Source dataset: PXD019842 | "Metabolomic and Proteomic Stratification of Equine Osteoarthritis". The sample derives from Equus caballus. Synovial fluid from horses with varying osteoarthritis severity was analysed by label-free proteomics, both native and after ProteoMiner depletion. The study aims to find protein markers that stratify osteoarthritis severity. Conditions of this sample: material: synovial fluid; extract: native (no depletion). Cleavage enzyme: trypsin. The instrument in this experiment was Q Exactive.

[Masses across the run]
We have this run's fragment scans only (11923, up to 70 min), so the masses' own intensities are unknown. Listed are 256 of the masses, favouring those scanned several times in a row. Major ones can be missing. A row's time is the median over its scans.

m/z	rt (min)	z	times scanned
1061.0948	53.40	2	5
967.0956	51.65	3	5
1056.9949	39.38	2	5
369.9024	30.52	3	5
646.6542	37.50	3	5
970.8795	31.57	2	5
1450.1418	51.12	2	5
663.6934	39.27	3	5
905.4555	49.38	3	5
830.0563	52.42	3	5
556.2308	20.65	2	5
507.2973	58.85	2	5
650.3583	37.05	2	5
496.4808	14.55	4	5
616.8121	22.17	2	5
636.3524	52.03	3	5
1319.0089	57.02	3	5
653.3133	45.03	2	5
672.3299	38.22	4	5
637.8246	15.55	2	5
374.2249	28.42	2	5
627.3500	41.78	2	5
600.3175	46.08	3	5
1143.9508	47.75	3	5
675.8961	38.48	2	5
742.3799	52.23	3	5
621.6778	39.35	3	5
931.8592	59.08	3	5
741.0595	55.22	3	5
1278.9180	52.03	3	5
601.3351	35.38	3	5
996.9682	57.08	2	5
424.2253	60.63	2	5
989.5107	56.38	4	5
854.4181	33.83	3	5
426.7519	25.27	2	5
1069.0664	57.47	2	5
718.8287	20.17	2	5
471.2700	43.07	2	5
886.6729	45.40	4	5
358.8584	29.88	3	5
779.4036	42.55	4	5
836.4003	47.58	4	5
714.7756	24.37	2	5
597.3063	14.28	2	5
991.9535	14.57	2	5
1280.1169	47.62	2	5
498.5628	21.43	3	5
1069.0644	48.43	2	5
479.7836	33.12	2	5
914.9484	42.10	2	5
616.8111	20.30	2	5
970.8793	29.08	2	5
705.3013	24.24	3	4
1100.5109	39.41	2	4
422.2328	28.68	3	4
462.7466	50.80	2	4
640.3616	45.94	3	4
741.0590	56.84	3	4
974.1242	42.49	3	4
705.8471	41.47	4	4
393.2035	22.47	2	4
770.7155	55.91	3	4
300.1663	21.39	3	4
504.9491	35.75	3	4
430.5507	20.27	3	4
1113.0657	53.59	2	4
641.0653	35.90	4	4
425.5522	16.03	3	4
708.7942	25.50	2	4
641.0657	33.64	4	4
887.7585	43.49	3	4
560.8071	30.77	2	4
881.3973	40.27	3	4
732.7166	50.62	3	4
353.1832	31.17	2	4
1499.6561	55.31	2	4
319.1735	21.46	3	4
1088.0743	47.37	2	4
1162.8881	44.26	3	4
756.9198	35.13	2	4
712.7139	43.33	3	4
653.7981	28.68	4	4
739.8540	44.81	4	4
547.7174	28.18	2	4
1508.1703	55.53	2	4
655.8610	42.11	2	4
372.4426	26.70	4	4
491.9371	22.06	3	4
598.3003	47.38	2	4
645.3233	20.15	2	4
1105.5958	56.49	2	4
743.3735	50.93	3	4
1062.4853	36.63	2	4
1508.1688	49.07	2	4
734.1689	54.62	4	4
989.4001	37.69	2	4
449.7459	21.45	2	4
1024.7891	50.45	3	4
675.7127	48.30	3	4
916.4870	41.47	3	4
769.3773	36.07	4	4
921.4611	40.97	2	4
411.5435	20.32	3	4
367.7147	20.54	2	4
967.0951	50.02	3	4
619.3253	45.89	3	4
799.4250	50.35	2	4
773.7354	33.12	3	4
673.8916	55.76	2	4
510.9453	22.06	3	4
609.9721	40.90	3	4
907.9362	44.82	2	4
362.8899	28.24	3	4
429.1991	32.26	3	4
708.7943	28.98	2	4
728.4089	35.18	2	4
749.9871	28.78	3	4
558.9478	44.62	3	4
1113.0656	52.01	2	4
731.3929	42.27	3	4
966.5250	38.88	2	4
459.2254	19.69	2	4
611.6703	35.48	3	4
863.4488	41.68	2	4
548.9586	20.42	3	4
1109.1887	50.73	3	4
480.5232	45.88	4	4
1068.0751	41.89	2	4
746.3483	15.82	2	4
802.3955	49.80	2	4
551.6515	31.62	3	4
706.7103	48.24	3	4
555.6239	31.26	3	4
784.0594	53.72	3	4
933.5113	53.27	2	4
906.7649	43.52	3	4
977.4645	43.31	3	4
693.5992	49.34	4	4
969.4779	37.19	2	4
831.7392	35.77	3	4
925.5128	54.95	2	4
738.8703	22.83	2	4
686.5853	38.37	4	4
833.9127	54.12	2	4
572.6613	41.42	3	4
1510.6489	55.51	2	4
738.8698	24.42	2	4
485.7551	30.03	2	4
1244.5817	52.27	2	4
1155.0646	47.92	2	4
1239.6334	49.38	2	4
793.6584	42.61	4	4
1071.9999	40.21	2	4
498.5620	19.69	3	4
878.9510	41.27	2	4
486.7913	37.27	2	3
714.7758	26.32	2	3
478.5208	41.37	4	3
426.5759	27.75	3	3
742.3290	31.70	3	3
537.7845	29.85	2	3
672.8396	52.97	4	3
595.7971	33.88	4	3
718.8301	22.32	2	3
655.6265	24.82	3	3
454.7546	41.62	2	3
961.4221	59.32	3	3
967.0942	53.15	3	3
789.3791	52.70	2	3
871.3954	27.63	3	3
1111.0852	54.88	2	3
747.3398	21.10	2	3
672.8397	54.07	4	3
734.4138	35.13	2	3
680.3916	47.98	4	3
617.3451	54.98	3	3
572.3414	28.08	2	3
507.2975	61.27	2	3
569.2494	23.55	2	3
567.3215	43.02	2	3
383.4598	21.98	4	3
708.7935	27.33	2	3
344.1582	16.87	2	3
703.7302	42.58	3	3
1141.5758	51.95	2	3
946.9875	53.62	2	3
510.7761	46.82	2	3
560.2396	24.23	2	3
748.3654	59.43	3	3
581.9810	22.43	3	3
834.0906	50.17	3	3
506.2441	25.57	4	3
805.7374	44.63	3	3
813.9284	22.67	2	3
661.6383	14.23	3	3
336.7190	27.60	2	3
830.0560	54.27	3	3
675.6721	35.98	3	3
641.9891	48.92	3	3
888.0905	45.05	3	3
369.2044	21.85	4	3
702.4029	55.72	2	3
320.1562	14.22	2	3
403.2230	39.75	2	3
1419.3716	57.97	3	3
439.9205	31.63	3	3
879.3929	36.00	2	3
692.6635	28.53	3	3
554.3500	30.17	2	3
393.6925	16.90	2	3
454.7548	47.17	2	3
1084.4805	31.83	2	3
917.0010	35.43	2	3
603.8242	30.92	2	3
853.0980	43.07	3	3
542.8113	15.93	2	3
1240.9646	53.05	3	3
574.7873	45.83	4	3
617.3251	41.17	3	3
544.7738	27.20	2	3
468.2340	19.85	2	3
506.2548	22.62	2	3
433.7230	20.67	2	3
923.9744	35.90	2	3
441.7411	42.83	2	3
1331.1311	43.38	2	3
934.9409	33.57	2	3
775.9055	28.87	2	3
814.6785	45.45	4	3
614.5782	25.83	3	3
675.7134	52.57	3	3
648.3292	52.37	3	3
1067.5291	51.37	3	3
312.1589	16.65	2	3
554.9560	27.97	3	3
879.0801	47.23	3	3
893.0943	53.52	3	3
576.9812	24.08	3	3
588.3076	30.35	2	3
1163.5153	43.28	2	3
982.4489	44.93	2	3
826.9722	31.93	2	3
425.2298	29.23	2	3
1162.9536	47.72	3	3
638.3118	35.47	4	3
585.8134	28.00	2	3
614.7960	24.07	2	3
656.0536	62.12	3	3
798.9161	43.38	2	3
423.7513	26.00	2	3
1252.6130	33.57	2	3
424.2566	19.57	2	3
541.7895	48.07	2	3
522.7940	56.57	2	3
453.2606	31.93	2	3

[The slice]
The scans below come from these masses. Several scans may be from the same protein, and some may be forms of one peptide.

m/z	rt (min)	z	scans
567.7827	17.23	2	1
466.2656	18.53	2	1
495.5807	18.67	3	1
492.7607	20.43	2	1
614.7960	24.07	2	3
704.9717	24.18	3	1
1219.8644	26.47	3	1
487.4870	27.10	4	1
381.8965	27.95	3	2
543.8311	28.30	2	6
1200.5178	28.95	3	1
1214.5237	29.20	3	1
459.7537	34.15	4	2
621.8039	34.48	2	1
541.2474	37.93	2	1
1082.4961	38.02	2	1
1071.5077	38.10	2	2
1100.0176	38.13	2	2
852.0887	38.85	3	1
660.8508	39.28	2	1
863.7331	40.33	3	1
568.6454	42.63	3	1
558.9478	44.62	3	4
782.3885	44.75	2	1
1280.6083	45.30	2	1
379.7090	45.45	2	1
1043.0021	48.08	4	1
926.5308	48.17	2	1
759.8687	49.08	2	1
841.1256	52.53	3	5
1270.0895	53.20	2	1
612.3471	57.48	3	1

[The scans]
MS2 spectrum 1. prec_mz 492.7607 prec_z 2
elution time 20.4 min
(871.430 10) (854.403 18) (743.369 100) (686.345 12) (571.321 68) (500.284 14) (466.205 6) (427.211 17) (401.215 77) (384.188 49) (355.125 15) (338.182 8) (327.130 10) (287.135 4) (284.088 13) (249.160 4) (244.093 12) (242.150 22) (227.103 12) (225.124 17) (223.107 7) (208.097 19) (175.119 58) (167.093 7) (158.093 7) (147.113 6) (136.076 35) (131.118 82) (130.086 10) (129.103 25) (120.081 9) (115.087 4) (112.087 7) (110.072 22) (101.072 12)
Top hit: LQGDAVPER, 0.99
Peak assignments:
101.072,immonium Q
112.087,immonium R-NH3
158.093,y1-NH3
175.119,y1
225.124,b2-NH3
227.103,internal PE
242.150,b2
244.093,internal GDA
287.135,y2-NH3
384.188,y3-NH3
401.215,y3
427.211,y8-H2O++
500.284,y4
571.321,y5
686.345,y6
743.369,y7
854.403,y8-NH3
871.430,y8

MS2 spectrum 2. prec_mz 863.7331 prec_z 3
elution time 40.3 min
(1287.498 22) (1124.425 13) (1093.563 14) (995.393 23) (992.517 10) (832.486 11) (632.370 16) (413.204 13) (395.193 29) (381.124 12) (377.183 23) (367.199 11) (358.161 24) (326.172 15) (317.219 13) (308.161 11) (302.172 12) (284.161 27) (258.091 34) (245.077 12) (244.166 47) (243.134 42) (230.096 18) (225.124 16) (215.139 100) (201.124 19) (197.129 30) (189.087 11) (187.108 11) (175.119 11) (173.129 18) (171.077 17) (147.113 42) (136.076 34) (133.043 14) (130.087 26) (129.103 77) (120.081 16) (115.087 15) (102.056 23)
Top hit: ELTSLLEDVSSKYEGC(cam)C(cam)EGDAVK, 0.90
Peak assignments:
102.056,a1
129.103,y1-H2O
130.087,y1-NH3
133.043,immonium C(cam)
136.076,immonium Y
147.113,y1
171.077,internal TS-H2O
173.129,internal SL-CO
187.108,internal VS
189.087,internal TS
201.124,internal SL
215.139,a2
225.124,b2-H2O
243.134,b2
245.077,internal ED
284.161,internal LTS-H2O
302.172,internal LTS
317.219,y3
326.172,b3-H2O
358.161,internal LED
413.204,b4-H2O
995.393,y9
1287.498,y11

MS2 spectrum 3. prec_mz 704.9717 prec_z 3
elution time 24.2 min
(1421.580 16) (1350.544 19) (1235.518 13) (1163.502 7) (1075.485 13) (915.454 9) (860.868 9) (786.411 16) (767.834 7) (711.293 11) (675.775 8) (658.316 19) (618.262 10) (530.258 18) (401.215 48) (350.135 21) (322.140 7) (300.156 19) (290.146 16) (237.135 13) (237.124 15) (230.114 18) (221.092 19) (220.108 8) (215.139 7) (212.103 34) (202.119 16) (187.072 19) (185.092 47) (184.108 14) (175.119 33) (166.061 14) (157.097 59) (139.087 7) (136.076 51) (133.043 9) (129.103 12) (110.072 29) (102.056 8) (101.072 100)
Top hit: (cam)-ATYGELADC(cam)C(cam)EKQEPER, 0.70; alternatively something else, 0.30
Peak assignments:
101.072,a1
102.056,immonium E
133.043,immonium C(cam)
136.076,immonium Y
175.119,y1
187.072,internal GE
202.119,a2
212.103,b2-H2O
221.092,internal YG
230.114,b2
300.156,internal GEL
322.140,internal TYG
350.135,internal YGE
401.215,y3
530.258,y4
618.262,y9++
658.316,y5
675.775,y10++
711.293,y11++
767.834,y12++
786.411,y6
860.868,y14++
915.454,y7
1075.485,y8
1235.518,y9
1350.544,y10
1421.580,y11

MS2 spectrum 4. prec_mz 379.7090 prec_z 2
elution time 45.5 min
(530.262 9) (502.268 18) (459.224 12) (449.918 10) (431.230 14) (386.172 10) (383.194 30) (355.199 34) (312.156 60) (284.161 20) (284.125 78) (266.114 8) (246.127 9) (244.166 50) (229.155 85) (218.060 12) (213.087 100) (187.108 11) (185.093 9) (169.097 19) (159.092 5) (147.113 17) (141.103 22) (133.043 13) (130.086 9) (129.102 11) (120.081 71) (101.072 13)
Top hit: APDVFPL, 0.90
Peak assignments:
120.081,immonium F
141.103,a2
169.097,b2
185.093,internal PD-CO
213.087,internal PD
229.155,y2
266.114,b3-H2O
284.125,b3
312.156,internal PDV
355.199,a4
383.194,b4
459.224,internal PDVF
502.268,a5
530.262,b5

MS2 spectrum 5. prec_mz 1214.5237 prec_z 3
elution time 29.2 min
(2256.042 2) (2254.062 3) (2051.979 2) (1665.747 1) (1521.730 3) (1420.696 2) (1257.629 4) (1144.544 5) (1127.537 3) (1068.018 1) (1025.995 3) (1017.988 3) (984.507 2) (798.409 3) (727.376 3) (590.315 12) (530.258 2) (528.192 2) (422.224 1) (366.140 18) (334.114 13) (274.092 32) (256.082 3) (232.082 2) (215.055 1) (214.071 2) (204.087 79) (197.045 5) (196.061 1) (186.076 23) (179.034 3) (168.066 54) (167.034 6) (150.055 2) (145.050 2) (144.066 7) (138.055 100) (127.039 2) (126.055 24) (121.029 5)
Top hit: SSLNQTYIC(cam)SVAHPASSTK with an N-glycan of about 1591 Da, composition not settled, 0.90
Peak assignments:
138.055,ox HexNAc fragment
144.066,ox HexNAc fragment
168.066,ox HexNAc-2H2O
186.076,ox HexNAc-H2O
204.087,ox HexNAc
366.140,ox HexHexNAc
422.224,y4
528.192,ox Hex2HexNAc
530.258,b5
590.315,y6
727.376,y7
798.409,y8
984.507,y10
1025.995,Y0++
1144.544,y11
1257.629,y12
1420.696,y13
1521.730,y14
2254.062,Y1

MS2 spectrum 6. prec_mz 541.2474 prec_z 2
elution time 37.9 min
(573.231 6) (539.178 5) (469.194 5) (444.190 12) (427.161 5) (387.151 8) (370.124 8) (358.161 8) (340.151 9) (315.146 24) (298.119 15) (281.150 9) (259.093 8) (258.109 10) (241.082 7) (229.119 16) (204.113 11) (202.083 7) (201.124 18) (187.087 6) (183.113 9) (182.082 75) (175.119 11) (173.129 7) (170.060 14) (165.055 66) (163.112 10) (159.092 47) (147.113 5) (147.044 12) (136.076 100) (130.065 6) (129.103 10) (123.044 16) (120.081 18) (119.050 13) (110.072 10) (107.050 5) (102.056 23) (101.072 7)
Top hit: WQEEVEVY, 0.99
Peak assignments:
101.072,immonium Q
102.056,immonium E
136.076,immonium Y
159.092,immonium W
182.082,y1
201.124,internal EV-CO
229.119,internal EV
241.082,internal EE-H2O
258.109,internal QE
259.093,internal EE
281.150,y2
298.119,b2-NH3
315.146,b2
340.151,internal EEV-H2O
358.161,internal EEV
387.151,internal QEE
427.161,b3-NH3
444.190,b3
573.231,b4

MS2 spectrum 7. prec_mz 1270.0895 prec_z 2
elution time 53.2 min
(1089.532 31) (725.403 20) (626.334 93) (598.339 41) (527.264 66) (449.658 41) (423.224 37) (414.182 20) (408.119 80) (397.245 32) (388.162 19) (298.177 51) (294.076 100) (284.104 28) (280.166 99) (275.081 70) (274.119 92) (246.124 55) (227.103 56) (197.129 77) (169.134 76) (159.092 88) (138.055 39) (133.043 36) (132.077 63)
Top hit: VPVGC(cam)LVSNYFPEPVTVSWNC(cam)D, 0.90
Peak assignments:
133.043,immonium C(cam)
159.092,immonium W
169.134,a2
197.129,b2
227.103,internal PE
246.124,internal SW-CO
274.119,internal SW
275.081,internal NC(cam)
280.166,internal PVT-H2O
294.076,y2
298.177,internal PVT
388.162,internal SWN
397.245,internal PVTV
408.119,y3
414.182,internal PVGC(cam)
423.224,internal PEPV
527.264,internal PVGC(cam)L
598.339,a6
626.334,b6
725.403,b7
1089.532,b10

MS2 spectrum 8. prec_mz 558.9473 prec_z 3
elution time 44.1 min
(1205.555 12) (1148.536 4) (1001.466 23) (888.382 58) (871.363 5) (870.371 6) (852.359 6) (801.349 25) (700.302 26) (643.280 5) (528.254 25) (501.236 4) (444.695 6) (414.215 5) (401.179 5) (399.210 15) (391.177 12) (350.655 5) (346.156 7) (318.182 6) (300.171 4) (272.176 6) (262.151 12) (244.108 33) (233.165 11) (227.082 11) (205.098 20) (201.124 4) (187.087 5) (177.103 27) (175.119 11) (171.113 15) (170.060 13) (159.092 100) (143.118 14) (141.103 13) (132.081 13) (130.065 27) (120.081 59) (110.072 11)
Top hit: LGIWGFLSTGDEHSR, 0.99
Peak assignments:
110.072,immonium H
120.081,immonium F
143.118,a2
159.092,immonium W
171.113,b2
175.119,y1
177.103,internal GF-CO
201.124,internal LS
205.098,internal GF
244.108,internal WG
262.151,y2
272.176,internal IW-CO
300.171,internal IW
318.182,internal GFL
350.655,y6++
391.177,internal WGF
399.210,y3
401.179,y7++
414.215,internal GIWG
444.695,y8++
501.236,y9++
528.254,y4
643.280,y5
700.302,y6
801.349,y7
870.371,y8-H2O
871.363,y8-NH3
888.382,y8
1001.466,y9
1148.536,y10
1205.555,y11

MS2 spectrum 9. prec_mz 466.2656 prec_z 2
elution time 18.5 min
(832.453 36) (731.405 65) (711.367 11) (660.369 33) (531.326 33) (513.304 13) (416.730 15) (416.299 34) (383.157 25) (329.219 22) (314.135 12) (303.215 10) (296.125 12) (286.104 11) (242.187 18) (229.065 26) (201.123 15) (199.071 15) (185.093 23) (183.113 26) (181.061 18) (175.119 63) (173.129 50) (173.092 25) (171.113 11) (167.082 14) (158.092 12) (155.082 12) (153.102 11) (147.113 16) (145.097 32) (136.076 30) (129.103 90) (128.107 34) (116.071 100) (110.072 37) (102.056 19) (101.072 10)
Top hit: VTAEDLKR, 0.99
Peak assignments:
102.056,immonium E
158.092,y1-NH3
173.129,a2
175.119,y1
183.113,b2-H2O
201.123,b2
303.215,y2
416.299,y3
416.730,y7++
531.326,y4
660.369,y5
731.405,y6
832.453,y7

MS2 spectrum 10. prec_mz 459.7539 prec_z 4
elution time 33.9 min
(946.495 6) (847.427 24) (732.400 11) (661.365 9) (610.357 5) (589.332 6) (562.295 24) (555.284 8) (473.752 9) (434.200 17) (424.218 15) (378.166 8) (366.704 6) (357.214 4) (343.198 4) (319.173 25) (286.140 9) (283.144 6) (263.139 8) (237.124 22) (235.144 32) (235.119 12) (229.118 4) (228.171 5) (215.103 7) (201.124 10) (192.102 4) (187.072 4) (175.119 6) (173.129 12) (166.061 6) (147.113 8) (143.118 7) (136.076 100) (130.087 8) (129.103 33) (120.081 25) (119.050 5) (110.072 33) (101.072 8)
Top hit: VKDLATVYVDAVKDSGR, 0.99
Peak assignments:
136.076,immonium Y
173.129,internal TV-CO
175.119,y1
187.072,internal DA
201.124,internal TV
215.103,internal VD
228.171,b2
229.118,internal DL
235.144,internal VY-CO
263.139,internal VY
283.144,y8+++
286.140,internal VDA
319.173,y3
343.198,b3
357.214,internal KDL
366.704,y7++
378.166,internal YVD
424.218,y8++
434.200,y4
473.752,y9++
555.284,y10++
562.295,y5
610.357,b6-H2O
661.365,y6
732.400,y7
847.427,y8
946.495,y9

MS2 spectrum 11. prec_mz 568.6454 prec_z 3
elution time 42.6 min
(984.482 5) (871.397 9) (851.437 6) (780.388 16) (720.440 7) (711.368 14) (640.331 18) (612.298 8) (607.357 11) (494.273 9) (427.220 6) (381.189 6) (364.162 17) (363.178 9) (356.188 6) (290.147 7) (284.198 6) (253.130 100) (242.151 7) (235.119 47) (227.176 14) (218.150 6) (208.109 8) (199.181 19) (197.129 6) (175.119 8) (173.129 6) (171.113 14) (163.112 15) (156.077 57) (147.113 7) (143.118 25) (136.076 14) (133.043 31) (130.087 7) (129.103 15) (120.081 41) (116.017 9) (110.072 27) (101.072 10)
Top hit: VPLSENAC(cam)LLLIQPH, 0.99
Peak assignments:
101.072,immonium Q
110.072,immonium H
133.043,immonium C(cam)
156.077,y1
197.129,b2
199.181,internal LL-CO
227.176,internal LL
235.119,y2-H2O
242.151,internal IQ
253.130,y2
363.178,y3-H2O
364.162,y3-NH3
381.189,y3
427.220,internal PLSE
494.273,y4
607.357,y5
612.298,internal PLSENA
640.331,b6
711.368,b7
720.440,y6
871.397,b8
984.482,b9

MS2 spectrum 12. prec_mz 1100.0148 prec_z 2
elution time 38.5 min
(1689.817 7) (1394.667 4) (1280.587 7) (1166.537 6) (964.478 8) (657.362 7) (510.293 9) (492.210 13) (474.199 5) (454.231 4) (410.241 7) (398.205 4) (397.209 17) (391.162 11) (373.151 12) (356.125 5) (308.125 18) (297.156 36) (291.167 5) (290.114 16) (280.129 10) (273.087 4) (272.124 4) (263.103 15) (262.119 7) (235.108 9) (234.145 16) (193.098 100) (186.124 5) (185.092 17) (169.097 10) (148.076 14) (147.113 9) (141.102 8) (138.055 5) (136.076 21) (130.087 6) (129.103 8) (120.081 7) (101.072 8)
Top hit: (cam)-YSTTPAQLNSDGSYFLYSK, 0.65; alternatively something else, 0.35
Peak assignments:
101.072,immonium Q
120.081,immonium F
129.103,y1-H2O
130.087,y1-NH3
136.076,immonium Y
141.102,internal PA-CO
147.113,y1
169.097,internal PA
193.098,a1
234.145,y2
280.129,a2
290.114,b2-H2O
297.156,internal PAQ
308.125,b2
391.162,b3-H2O
397.209,y3
398.205,internal TPAQ
410.241,internal PAQL
492.210,b4-H2O
510.293,y4
657.362,y5
964.478,y8
1166.537,y10
1280.587,y11
1689.817,y15

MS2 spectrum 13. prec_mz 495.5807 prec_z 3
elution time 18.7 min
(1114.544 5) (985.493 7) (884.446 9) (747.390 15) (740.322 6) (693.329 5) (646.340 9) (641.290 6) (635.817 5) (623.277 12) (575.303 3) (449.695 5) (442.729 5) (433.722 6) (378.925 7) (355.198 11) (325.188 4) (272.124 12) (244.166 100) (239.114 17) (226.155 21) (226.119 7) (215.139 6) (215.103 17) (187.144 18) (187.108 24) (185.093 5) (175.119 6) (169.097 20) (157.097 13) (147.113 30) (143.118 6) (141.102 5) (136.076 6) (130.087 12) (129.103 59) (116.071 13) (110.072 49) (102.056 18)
Top hit: VDGVETHTATTEPK, 0.99
Peak assignments:
102.056,immonium E
110.072,immonium H
129.103,y1-H2O
130.087,y1-NH3
147.113,y1
157.097,internal GV
187.108,y3++
215.103,b2
226.155,y2-H2O
239.114,internal TH
244.166,y2
272.124,b3
355.198,y3-H2O
433.722,y8-H2O++
442.729,y8++
575.303,y5
635.817,y12++
646.340,y6
693.329,y13++
747.390,y7
884.446,y8
985.493,y9
1114.544,y10

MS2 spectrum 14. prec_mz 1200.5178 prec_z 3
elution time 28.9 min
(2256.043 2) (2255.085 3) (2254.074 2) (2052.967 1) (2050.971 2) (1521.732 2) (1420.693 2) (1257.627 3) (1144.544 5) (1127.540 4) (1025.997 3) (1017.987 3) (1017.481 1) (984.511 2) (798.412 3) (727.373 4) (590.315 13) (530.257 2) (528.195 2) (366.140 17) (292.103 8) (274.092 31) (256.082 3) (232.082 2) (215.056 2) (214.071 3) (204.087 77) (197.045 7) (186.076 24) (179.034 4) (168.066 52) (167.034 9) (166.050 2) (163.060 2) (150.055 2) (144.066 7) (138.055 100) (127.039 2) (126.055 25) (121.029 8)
Top hit: SSLN(HexNAc3Hex4NeuAc1)QTYIC(cam)SVAHPASSTK, 0.90
Peak assignments:
138.055,ox HexNAc fragment
144.066,ox HexNAc fragment
168.066,ox HexNAc-2H2O
186.076,ox HexNAc-H2O
204.087,ox HexNAc
274.092,ox NeuAc-H2O
292.103,ox NeuAc
366.140,ox HexHexNAc
528.195,ox Hex2HexNAc
530.257,b5
590.315,y6
727.373,y7
798.412,y8
984.511,y10
1025.997,Y0++
1127.540,Y1++
1144.544,y11
1257.627,y12
1420.693,y13
1521.732,y14
2050.971,Y0
2254.074,Y1
2255.085,Y1 isotope

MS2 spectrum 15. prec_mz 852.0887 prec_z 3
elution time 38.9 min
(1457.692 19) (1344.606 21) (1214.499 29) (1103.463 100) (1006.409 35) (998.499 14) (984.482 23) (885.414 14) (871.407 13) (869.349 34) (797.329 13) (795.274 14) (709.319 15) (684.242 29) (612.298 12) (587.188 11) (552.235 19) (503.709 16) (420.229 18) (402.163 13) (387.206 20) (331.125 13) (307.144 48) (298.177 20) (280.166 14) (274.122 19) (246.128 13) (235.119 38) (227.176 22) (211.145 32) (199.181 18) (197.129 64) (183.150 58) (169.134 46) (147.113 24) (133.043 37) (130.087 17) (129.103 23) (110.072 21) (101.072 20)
Relative to scan 11, the neutral mass is about 850.33 Da heavier. Shared peaks include scan 11's b2, b8 and b9. Shifted by that mass: scan 11's y1 to 1006.409 (y8 here), y2 to 1103.463 (y9 here), y4 to 1344.606 (y11 here), y5 to 1457.692 (y12 here).
Top hit: VPLSENAC(cam)LLLIQPHC(cam)SSDLC(cam)K, 0.99
Peak assignments:
101.072,immonium Q
110.072,immonium H
129.103,y1-H2O
130.087,y1-NH3
133.043,immonium C(cam)
147.113,y1
169.134,a2
183.150,internal PL-CO
197.129,b2
199.181,internal LL-CO
211.145,internal PL
227.176,internal LL
235.119,internal PH
246.128,internal C(cam)L-CO
274.122,internal C(cam)L
280.166,internal PLS-H2O
298.177,internal PLS
307.144,y2
331.125,internal SEN
387.206,internal C(cam)LL
402.163,internal SENA
420.229,y3
503.709,y8++
552.235,y9++
612.298,internal PLSENA
684.242,internal PHC(cam)SSD
709.319,y6
869.349,y7
871.407,b8
984.482,b9
1006.409,y8
1103.463,y9
1214.499,y10-NH3
1344.606,y11
1457.692,y12

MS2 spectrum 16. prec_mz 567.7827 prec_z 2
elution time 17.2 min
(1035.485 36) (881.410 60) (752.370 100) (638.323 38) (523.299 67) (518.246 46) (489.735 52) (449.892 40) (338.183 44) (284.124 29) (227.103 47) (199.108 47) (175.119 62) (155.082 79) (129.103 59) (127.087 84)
Top hit: VGPENDK(cam)YR, 0.75; alternatively something else, 0.25
Peak assignments:
127.087,internal GP-CO
129.103,a2
155.082,internal GP
175.119,y1
199.108,internal PE-CO
227.103,internal PE
284.124,internal GPE
338.183,y2
489.735,y7++
518.246,y8++
523.299,y3
638.323,y4
752.370,y5
881.410,y6
1035.485,y8

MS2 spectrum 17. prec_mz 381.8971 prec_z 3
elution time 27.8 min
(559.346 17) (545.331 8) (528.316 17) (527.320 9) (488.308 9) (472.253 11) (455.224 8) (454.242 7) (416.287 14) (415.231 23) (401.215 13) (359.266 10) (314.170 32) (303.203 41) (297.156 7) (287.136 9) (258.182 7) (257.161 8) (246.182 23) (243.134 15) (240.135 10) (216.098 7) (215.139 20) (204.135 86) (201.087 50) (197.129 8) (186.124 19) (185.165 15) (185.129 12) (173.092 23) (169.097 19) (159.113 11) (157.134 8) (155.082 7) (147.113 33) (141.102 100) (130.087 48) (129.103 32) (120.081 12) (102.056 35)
Top hit: (cam)-KQSALAELVK, 0.70; alternatively K(cam)QSALAELVK, 0.05; alternatively something else, 0.25
The peaks do not settle the modification site.
Peak assignments for the first candidate:
102.056,immonium E
129.103,y1-H2O
130.087,y1-NH3
147.113,y1
186.124,b1
246.182,y2
287.136,internal QSA
297.156,b2-NH3
314.170,internal LAE
359.266,y3
401.215,b3
454.242,b4-H2O
455.224,b4-NH3
472.253,b4
488.308,y4
559.346,y5

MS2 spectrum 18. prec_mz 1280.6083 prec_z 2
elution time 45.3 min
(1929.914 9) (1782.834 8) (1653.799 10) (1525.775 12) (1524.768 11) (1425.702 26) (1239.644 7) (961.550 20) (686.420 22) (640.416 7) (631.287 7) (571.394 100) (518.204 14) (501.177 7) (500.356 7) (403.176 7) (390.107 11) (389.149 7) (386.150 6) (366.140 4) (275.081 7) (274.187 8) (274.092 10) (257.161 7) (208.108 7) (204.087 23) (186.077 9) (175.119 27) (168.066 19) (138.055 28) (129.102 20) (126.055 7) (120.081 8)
Top hit: KNC(cam)DLFEEVGEYDFQN(deam)ALIVR, 0.99
Peak assignments:
120.081,immonium F
175.119,y1
257.161,y2-NH3
274.187,y2
275.081,internal NC(cam)
386.150,b3-NH3
389.149,internal C(cam)DL
390.107,internal NC(cam)D
403.176,b3
500.356,y4
501.177,b4-NH3
518.204,b4
571.394,y5
631.287,b5
686.420,y6
961.550,y8
1239.644,y10
1425.702,y12
1524.768,y13
1525.775,y13 isotope
1653.799,y14
1929.914,y16

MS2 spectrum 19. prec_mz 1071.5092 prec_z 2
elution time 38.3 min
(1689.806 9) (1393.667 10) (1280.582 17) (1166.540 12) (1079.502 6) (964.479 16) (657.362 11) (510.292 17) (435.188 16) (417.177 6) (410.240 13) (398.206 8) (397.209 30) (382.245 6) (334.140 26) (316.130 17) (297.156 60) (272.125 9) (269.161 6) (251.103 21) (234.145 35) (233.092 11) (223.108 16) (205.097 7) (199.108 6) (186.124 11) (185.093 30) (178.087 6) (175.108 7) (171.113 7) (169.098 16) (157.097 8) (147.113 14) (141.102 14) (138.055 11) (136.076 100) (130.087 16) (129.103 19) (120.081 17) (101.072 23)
Top hit: YSTTPAQLNSDGSYFLYSK, 0.99
Peak assignments:
101.072,immonium Q
120.081,immonium F
129.103,y1-H2O
130.087,y1-NH3
136.076,immonium Y
141.102,internal PA-CO
147.113,y1
169.098,internal PA
171.113,internal TP-CO
199.108,internal TP
223.108,a2
233.092,b2-H2O
234.145,y2
251.103,b2
297.156,internal PAQ
334.140,b3-H2O
397.209,y3
398.206,internal TPAQ
410.240,internal PAQL
435.188,b4-H2O
510.292,y4
657.362,y5
964.479,y8
1079.502,y9
1166.540,y10
1280.582,y11
1393.667,y12
1689.806,y15

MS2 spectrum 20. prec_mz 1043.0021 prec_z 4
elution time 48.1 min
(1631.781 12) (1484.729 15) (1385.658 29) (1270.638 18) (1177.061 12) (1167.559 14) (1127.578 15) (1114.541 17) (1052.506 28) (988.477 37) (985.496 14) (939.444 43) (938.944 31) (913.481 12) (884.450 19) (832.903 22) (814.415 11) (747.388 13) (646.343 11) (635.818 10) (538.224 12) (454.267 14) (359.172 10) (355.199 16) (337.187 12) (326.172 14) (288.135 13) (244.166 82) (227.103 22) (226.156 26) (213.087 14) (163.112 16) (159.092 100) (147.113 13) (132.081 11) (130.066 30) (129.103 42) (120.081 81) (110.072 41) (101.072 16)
Against scan 13, this peptide measures about 2684.26 Da heavier. The peaks in common include scan 13's y1, y2, y6, y7, y8, y9, y10 and y12++.
Top hit: KPEVTC(cam)VVVDLGHDDPDVQFTWFVDGVETHTATTEPK, 0.99
Peak assignments:
101.072,immonium Q
110.072,immonium H
120.081,immonium F
129.103,y1-H2O
147.113,y1
159.092,immonium W
213.087,internal DP
226.156,b2
227.103,internal PE
244.166,y2
288.135,internal TW
326.172,internal PEV
337.187,b3-H2O
355.199,b3
454.267,b4
635.818,y12++
646.343,y6
747.388,y7
814.415,b7
832.903,b15++
884.450,y8
913.481,b8
938.944,b17++
939.444,b17++ isotope
985.496,y9
988.477,b18++
1052.506,b19++
1114.541,y10
1127.578,b10
1167.559,b21-H2O++
1270.638,y12
1385.658,y13
1484.729,y14
1631.781,y15

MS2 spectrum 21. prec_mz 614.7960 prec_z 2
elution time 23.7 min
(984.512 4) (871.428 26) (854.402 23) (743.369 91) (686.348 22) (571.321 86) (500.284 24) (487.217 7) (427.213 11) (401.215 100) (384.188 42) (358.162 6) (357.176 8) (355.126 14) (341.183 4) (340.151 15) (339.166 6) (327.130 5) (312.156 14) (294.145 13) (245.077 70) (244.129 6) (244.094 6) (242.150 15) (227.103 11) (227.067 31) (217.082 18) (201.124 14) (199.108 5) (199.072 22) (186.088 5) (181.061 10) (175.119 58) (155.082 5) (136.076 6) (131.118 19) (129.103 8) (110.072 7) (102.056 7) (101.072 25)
Compared with scan 1, the neutral mass is about 244.07 Da heavier. Shared peaks include scan 1's y1, y3, y4, y5, y6, y7 and y8.
Top hit: EDLQGDAVPER, 0.99
Peak assignments:
101.072,immonium Q
102.056,a1
175.119,y1
186.088,internal QG
199.108,internal PE-CO
217.082,a2
227.067,b2-H2O
227.103,internal PE
242.150,internal LQ
244.094,internal GDA
245.077,b2
340.151,b3-H2O
357.176,internal DLQ
358.162,b3
384.188,y3-NH3
401.215,y3
427.213,y8-H2O++
500.284,y4
571.321,y5
686.348,y6
743.369,y7
854.402,y8-NH3
871.428,y8
984.512,y9

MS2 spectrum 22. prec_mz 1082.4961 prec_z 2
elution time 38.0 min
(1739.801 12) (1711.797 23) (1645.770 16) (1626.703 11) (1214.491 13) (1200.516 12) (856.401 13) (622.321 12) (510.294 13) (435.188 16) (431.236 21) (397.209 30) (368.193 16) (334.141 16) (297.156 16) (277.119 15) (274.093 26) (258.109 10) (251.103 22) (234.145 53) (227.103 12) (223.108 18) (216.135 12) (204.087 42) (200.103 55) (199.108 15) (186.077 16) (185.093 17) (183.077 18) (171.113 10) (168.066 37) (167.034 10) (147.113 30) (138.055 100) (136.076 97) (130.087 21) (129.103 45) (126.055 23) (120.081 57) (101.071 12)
Top hit: YSTTPAQLNSDGSYFLYSK + a sodium ion in place of a proton (+21.982 Da) (site open), 0.40; alternatively something else, 0.60
Peak assignments:
101.071,immonium Q
120.081,immonium F
129.103,y1-H2O
130.087,y1-NH3
136.076,immonium Y
147.113,y1
171.113,internal TP-CO
199.108,internal TP
200.103,internal AQ
216.135,y2-H2O
223.108,a2
234.145,y2
251.103,b2
297.156,internal PAQ
334.141,b3-H2O
397.209,y3
435.188,b4-H2O
510.294,y4
856.401,y15++
1200.516,b11
1711.797,y15

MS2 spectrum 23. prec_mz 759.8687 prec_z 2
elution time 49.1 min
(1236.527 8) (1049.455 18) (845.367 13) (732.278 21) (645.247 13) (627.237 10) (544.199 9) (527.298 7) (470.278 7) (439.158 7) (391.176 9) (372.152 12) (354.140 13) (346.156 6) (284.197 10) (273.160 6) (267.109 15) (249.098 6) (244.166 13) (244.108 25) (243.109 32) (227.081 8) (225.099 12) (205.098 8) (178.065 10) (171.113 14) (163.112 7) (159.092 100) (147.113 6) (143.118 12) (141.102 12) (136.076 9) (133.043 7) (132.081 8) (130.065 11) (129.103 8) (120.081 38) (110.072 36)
Relative to scan 8, the neutral mass is about 156.10 Da lighter. The peaks in common include that scan's b2. Moved by the same mass: scan 8's y3 to 243.109 (y2 here), y4 to 372.152 (y3 here), y6 to 544.199 (y5 here), y7 to 645.247 (y6 here), y8 to 732.278 (y7 here).
Top hit: LGIWGFLSTGDEHS, 0.99
Peak assignments:
110.072,immonium H
120.081,immonium F
143.118,a2
159.092,immonium W
171.113,b2
205.098,internal GF
225.099,y2-H2O
243.109,y2
244.108,internal WG
249.098,internal EH-H2O
267.109,internal EH
284.197,b3
354.140,y3-H2O
372.152,y3
391.176,internal WGF
439.158,internal GDEH
470.278,b4
527.298,b5
544.199,y5
627.237,y6-H2O
645.247,y6
732.278,y7
845.367,y8
1049.455,y10

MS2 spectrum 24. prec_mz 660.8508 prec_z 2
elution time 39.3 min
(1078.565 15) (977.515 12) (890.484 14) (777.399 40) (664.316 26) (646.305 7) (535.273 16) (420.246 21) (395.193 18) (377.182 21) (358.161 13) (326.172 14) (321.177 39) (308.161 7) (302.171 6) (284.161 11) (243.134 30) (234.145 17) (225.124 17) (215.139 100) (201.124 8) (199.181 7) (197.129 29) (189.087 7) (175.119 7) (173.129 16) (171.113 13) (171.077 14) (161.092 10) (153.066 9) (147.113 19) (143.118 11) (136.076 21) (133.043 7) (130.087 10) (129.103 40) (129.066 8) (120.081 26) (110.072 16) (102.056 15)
Top hit: ELTSLLEDVSSK, 0.99
Peak assignments:
102.056,a1
129.103,y1-H2O
130.087,y1-NH3
147.113,y1
161.092,internal TS-CO
171.077,internal TS-H2O
173.129,internal SL-CO
189.087,internal TS
201.124,internal SL
215.139,a2
225.124,b2-H2O
234.145,y2
243.134,b2
284.161,internal LTS-H2O
302.171,internal LTS
321.177,y3
326.172,b3-H2O
358.161,internal LED
420.246,y4
535.273,y5
646.305,y6-H2O
664.316,y6
777.399,y7
890.484,y8
977.515,y9
1078.565,y10

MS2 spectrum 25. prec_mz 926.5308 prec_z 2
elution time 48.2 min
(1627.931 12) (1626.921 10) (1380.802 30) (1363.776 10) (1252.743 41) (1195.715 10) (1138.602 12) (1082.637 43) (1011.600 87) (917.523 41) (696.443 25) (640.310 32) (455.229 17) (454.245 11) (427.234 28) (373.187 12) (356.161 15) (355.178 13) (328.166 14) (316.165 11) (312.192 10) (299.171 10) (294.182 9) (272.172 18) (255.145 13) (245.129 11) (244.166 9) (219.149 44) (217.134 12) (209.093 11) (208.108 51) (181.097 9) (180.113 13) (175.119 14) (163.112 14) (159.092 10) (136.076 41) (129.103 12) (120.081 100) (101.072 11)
Top hit: QPFVQGLAPFAPITLPR, 0.99
Peak assignments:
101.072,a1
120.081,immonium F
175.119,y1
208.108,b2-H2O
209.093,b2-NH3
217.134,internal PF-CO
245.129,internal PF
255.145,y2-NH3
272.172,y2
294.182,internal PIT-H2O
299.171,internal QGL
312.192,internal PIT
316.165,internal APF
355.178,b3-H2O
356.161,b3-NH3
373.187,b3
454.245,b4-H2O
455.229,b4-NH3
640.310,b6-NH3
696.443,y6
917.523,precursor-H2O++
1011.600,y9
1082.637,y10
1138.602,b11-H2O
1195.715,y11
1252.743,y12
1363.776,y13-NH3
1380.802,y13

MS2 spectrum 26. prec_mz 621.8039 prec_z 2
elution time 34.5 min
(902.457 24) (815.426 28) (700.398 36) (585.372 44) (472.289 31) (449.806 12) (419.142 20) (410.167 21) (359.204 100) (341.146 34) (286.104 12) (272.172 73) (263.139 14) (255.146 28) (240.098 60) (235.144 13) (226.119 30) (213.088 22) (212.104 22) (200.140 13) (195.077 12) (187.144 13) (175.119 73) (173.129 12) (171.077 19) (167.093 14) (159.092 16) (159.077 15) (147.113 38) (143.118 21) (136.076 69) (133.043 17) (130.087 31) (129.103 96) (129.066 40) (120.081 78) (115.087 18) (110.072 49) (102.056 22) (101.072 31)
Top hit: (pyro)-QQTSDDLLSPR, 0.99
Peak assignments:
101.072,immonium Q
175.119,y1
212.104,a2
240.098,b2
255.146,y2-NH3
272.172,y2
341.146,b3
359.204,y3
410.167,b4-H2O
419.142,internal TSDD
472.289,y4
585.372,y5
700.398,y6
815.426,y7
902.457,y8

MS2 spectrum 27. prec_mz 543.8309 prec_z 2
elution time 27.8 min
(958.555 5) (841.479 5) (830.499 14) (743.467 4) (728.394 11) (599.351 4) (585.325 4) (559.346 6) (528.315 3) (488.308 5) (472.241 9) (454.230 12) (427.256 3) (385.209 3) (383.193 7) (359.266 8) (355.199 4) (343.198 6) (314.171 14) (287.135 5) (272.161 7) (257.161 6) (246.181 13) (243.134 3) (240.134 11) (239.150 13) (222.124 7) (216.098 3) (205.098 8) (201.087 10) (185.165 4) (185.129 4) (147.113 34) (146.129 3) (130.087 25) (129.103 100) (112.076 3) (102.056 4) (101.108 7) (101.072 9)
Top hit: KQSALAELVK, 0.99
Peak assignments:
101.072,immonium Q
101.108,a1
102.056,immonium E
129.103,y1-H2O
130.087,y1-NH3
147.113,y1
185.129,internal AL
201.087,internal AE
216.098,internal QS
239.150,b2-H2O
240.134,b2-NH3
243.134,internal EL
246.181,y2
257.161,b2
272.161,internal SAL
287.135,internal QSA
314.171,internal LAE
343.198,internal SALA
359.266,y3
385.209,internal ALAE
427.256,internal LAEL
488.308,y4
528.315,b5
559.346,y5
599.351,b6
728.394,b7
743.467,y7
830.499,y8
841.479,b8
958.555,y9

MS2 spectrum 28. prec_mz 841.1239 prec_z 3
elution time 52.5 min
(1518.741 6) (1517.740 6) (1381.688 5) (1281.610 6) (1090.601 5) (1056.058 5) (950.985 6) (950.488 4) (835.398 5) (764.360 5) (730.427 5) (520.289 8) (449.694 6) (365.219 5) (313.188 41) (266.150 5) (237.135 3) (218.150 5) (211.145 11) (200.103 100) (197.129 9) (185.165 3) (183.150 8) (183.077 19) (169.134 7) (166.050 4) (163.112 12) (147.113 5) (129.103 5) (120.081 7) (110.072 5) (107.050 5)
Top hit: AQLVPLPVSVHVEFAVAATDC(cam)VAK, 0.90
Peak assignments:
110.072,immonium H
120.081,immonium F
129.103,y1-H2O
147.113,y1
169.134,internal VP-CO
183.077,b2-NH3
183.150,internal PL-CO
197.129,internal VP
200.103,b2
211.145,internal PL
218.150,y2
237.135,internal VH
313.188,b3
520.289,internal PVSVH
764.360,y7
835.398,y8
950.488,y18++
950.985,y18++ isotope
1281.610,y12
1517.740,y14
1518.741,y14 isotope

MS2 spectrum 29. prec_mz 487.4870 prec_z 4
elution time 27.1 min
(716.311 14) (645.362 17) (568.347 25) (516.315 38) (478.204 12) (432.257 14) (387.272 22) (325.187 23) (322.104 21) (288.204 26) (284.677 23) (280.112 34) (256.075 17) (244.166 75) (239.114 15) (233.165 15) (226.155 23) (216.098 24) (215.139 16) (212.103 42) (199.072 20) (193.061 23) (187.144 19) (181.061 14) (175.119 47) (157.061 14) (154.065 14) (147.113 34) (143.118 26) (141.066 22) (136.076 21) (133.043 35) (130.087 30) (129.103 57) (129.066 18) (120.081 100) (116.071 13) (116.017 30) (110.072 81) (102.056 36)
Top hit: NEC(cam)FLTHKD(-h2o)DHPNLPK, 0.15; alternatively NEC(cam)FLTHKDD(-h2o)HPNLPK, 0.15; alternatively NE(-h2o)C(cam)FLTHKDDHPNLPK, 0.05; alternatively something else, 0.65
The peaks do not settle the modification site.
Peak assignments for the first candidate:
102.056,immonium E
110.072,immonium H
120.081,immonium F
129.103,y1-H2O
130.087,y1-NH3
133.043,immonium C(cam)
147.113,y1
216.098,a2
226.155,y2-H2O
244.166,y2
284.677,y5++
325.187,internal PNL
478.204,internal HKD(-h2o)D
568.347,y5

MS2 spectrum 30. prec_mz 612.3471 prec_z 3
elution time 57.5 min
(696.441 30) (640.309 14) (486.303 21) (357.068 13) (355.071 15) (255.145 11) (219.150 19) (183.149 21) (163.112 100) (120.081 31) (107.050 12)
Top hit: (pyro)-QPFVQGLAPFAPITLPR, 0.60; alternatively something else, 0.40
Peak assignments:
120.081,immonium F
255.145,y2-NH3
486.303,y4
640.309,b6
696.441,y6

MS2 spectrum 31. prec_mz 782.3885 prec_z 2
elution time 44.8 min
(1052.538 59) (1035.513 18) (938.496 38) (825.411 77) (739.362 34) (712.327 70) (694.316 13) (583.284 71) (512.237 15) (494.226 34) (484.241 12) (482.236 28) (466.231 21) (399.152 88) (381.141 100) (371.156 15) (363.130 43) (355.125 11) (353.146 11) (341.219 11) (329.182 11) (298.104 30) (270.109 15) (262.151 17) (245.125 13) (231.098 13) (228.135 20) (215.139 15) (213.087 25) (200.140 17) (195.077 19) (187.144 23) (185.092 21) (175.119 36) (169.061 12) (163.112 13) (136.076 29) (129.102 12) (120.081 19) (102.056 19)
Top hit: (pyro)-QGETLNLLETGYSR, 0.99
Peak assignments:
102.056,immonium E
136.076,immonium Y
169.061,b2
175.119,y1
187.144,internal TL-CO
200.140,internal LN-CO
213.087,internal ET-H2O
215.139,internal TL
228.135,internal LN
231.098,internal ET
245.125,y2-NH3
262.151,y2
270.109,a3
298.104,b3
329.182,internal TLN
341.219,internal LNL
371.156,a4
381.141,b4-H2O
399.152,b4
482.236,y4
484.241,a5
494.226,b5-H2O
512.237,b5
583.284,y5
694.316,y6-H2O
712.327,y6
739.362,b7
825.411,y7
938.496,y8
1035.513,y9-NH3
1052.538,y9

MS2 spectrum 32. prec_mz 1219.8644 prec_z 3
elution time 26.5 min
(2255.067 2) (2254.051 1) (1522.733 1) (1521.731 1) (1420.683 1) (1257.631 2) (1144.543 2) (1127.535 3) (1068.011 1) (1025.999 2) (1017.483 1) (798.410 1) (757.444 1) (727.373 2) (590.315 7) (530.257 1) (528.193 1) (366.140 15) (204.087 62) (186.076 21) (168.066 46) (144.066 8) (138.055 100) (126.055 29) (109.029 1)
Top hit: SSLNQTYIC(cam)SVAHPASSTK, glycosylated (about 1607 Da of glycan, composition uncertain), 0.90
Peak assignments:
138.055,ox HexNAc fragment
144.066,ox HexNAc fragment
168.066,ox HexNAc-2H2O
186.076,ox HexNAc-H2O
204.087,ox HexNAc
366.140,ox HexHexNAc
528.193,ox Hex2HexNAc
530.257,b5
590.315,y6
727.373,y7
798.410,y8
1025.999,Y0++
1144.543,y11
1257.631,y12
1420.683,y13
1521.731,y14
1522.733,y14 isotope
2254.051,Y1
2255.067,Y1 isotope

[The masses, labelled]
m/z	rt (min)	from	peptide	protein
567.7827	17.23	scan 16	VGPENDK(cam)YR (uncertain)	FGG, if the peptide is right
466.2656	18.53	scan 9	VTAEDLKR	IL1RAP
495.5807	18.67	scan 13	VDGVETHTATTEPK	IGHM
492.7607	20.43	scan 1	LQGDAVPER	SERPINA1
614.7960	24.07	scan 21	EDLQGDAVPER	SERPINA1
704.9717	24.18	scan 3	(cam)-ATYGELADC(cam)C(cam)EKQEPER (uncertain)	ALB, if the peptide is right
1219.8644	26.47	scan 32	SSLNQTYIC(cam)SVAHPASSTK with an N-glycan of about 1607 Da, composition not settled	IGHM
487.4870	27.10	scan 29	NEC(cam)FLTHKD(-h2o)DHPNLPK (only a guess)	ALB, if the peptide is right
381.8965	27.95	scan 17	(cam)-KQSALAELVK (uncertain)	ALB, if the peptide is right
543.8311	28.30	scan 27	KQSALAELVK	ALB
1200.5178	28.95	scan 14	SSLN(HexNAc3Hex4NeuAc1)QTYIC(cam)SVAHPASSTK	IGHM
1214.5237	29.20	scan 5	SSLNQTYIC(cam)SVAHPASSTK with an N-glycan of about 1591 Da, composition not settled	IGHM
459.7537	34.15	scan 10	VKDLATVYVDAVKDSGR	APOA1
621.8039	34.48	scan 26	(pyro)-QQTSDDLLSPR	CPB2
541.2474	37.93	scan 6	WQEEVEVY	APOA1
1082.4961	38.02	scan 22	YSTTPAQLNSDGSYFLYSK, carrying a sodium ion in place of a proton (+21.982 Da) at an undetermined site (only a guess)	IGHM, if the peptide is right
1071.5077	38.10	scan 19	YSTTPAQLNSDGSYFLYSK	IGHM
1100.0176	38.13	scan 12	(cam)-YSTTPAQLNSDGSYFLYSK (uncertain)	IGHM, if the peptide is right
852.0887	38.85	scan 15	VPLSENAC(cam)LLLIQPHC(cam)SSDLC(cam)K	AGT
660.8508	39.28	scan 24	ELTSLLEDVSSK	AFM
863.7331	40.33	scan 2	ELTSLLEDVSSKYEGC(cam)C(cam)EGDAVK	AFM
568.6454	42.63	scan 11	VPLSENAC(cam)LLLIQPH	AGT
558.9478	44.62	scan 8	LGIWGFLSTGDEHSR	Carboxylic ester hydrolase (A0A9L0SFT5)
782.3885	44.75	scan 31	(pyro)-QGETLNLLETGYSR	ECM1
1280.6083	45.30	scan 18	KNC(cam)DLFEEVGEYDFQN(deam)ALIVR	ALB
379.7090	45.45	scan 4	APDVFPL	IGHM
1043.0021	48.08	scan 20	KPEVTC(cam)VVVDLGHDDPDVQFTWFVDGVETHTATTEPK	IGHM
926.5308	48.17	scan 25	QPFVQGLAPFAPITLPR	AGT
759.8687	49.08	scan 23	LGIWGFLSTGDEHS	Carboxylic ester hydrolase (A0A9L0SFT5)
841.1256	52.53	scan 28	AQLVPLPVSVHVEFAVAATDC(cam)VAK	AHSG
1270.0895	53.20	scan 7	VPVGC(cam)LVSNYFPEPVTVSWNC(cam)D	IGHM
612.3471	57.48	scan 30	(pyro)-QPFVQGLAPFAPITLPR (uncertain)	AGT, if the peptide is right

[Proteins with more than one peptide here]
- Scans 1 and 21: 2 peptides of Serpin family A member 1 (SERPINA1, F7CYP1). These scans cover residues 25-35 of its 421 residues.
- Scans 2 and 24: 2 peptides of Afamin (AFM, F7B3I5). These scans cover residues 254-276 of its 604 residues.
- Scans 4, 5, 7, 13, 14, 19, 20 and 32: 6 peptides of Immunoglobulin heavy constant mu (IGHM, H9GZQ9). These scans cover residues 135-141, 152-173, 203-221, 263-299 and 400-418 of its 525 residues. Scans 12 and 22 may belong here too.
- Scans 6 and 10: 2 peptides of Apolipoprotein A-I (APOA1, A0A9L0RR06). These scans cover residues 34-50 and 131-138 of its 251 residues.
- Scans 8 and 23: 2 peptides of Carboxylic ester hydrolase (LOC100050685, A0A9L0SFT5). These scans cover residues 173-187 of its 550 residues.
- Scans 11, 15 and 25: 3 peptides of Angiotensinogen (AGT, F6W4R2). These scans cover residues 236-252 and 350-371 of its 499 residues. Scan 30 may belong here too.
- Scans 18 and 27: 2 peptides of Albumin (ALB, P35747). These scans cover residues 413-433 and 548-557 of its 607 residues. Scans 3, 17 and 29 may belong here too.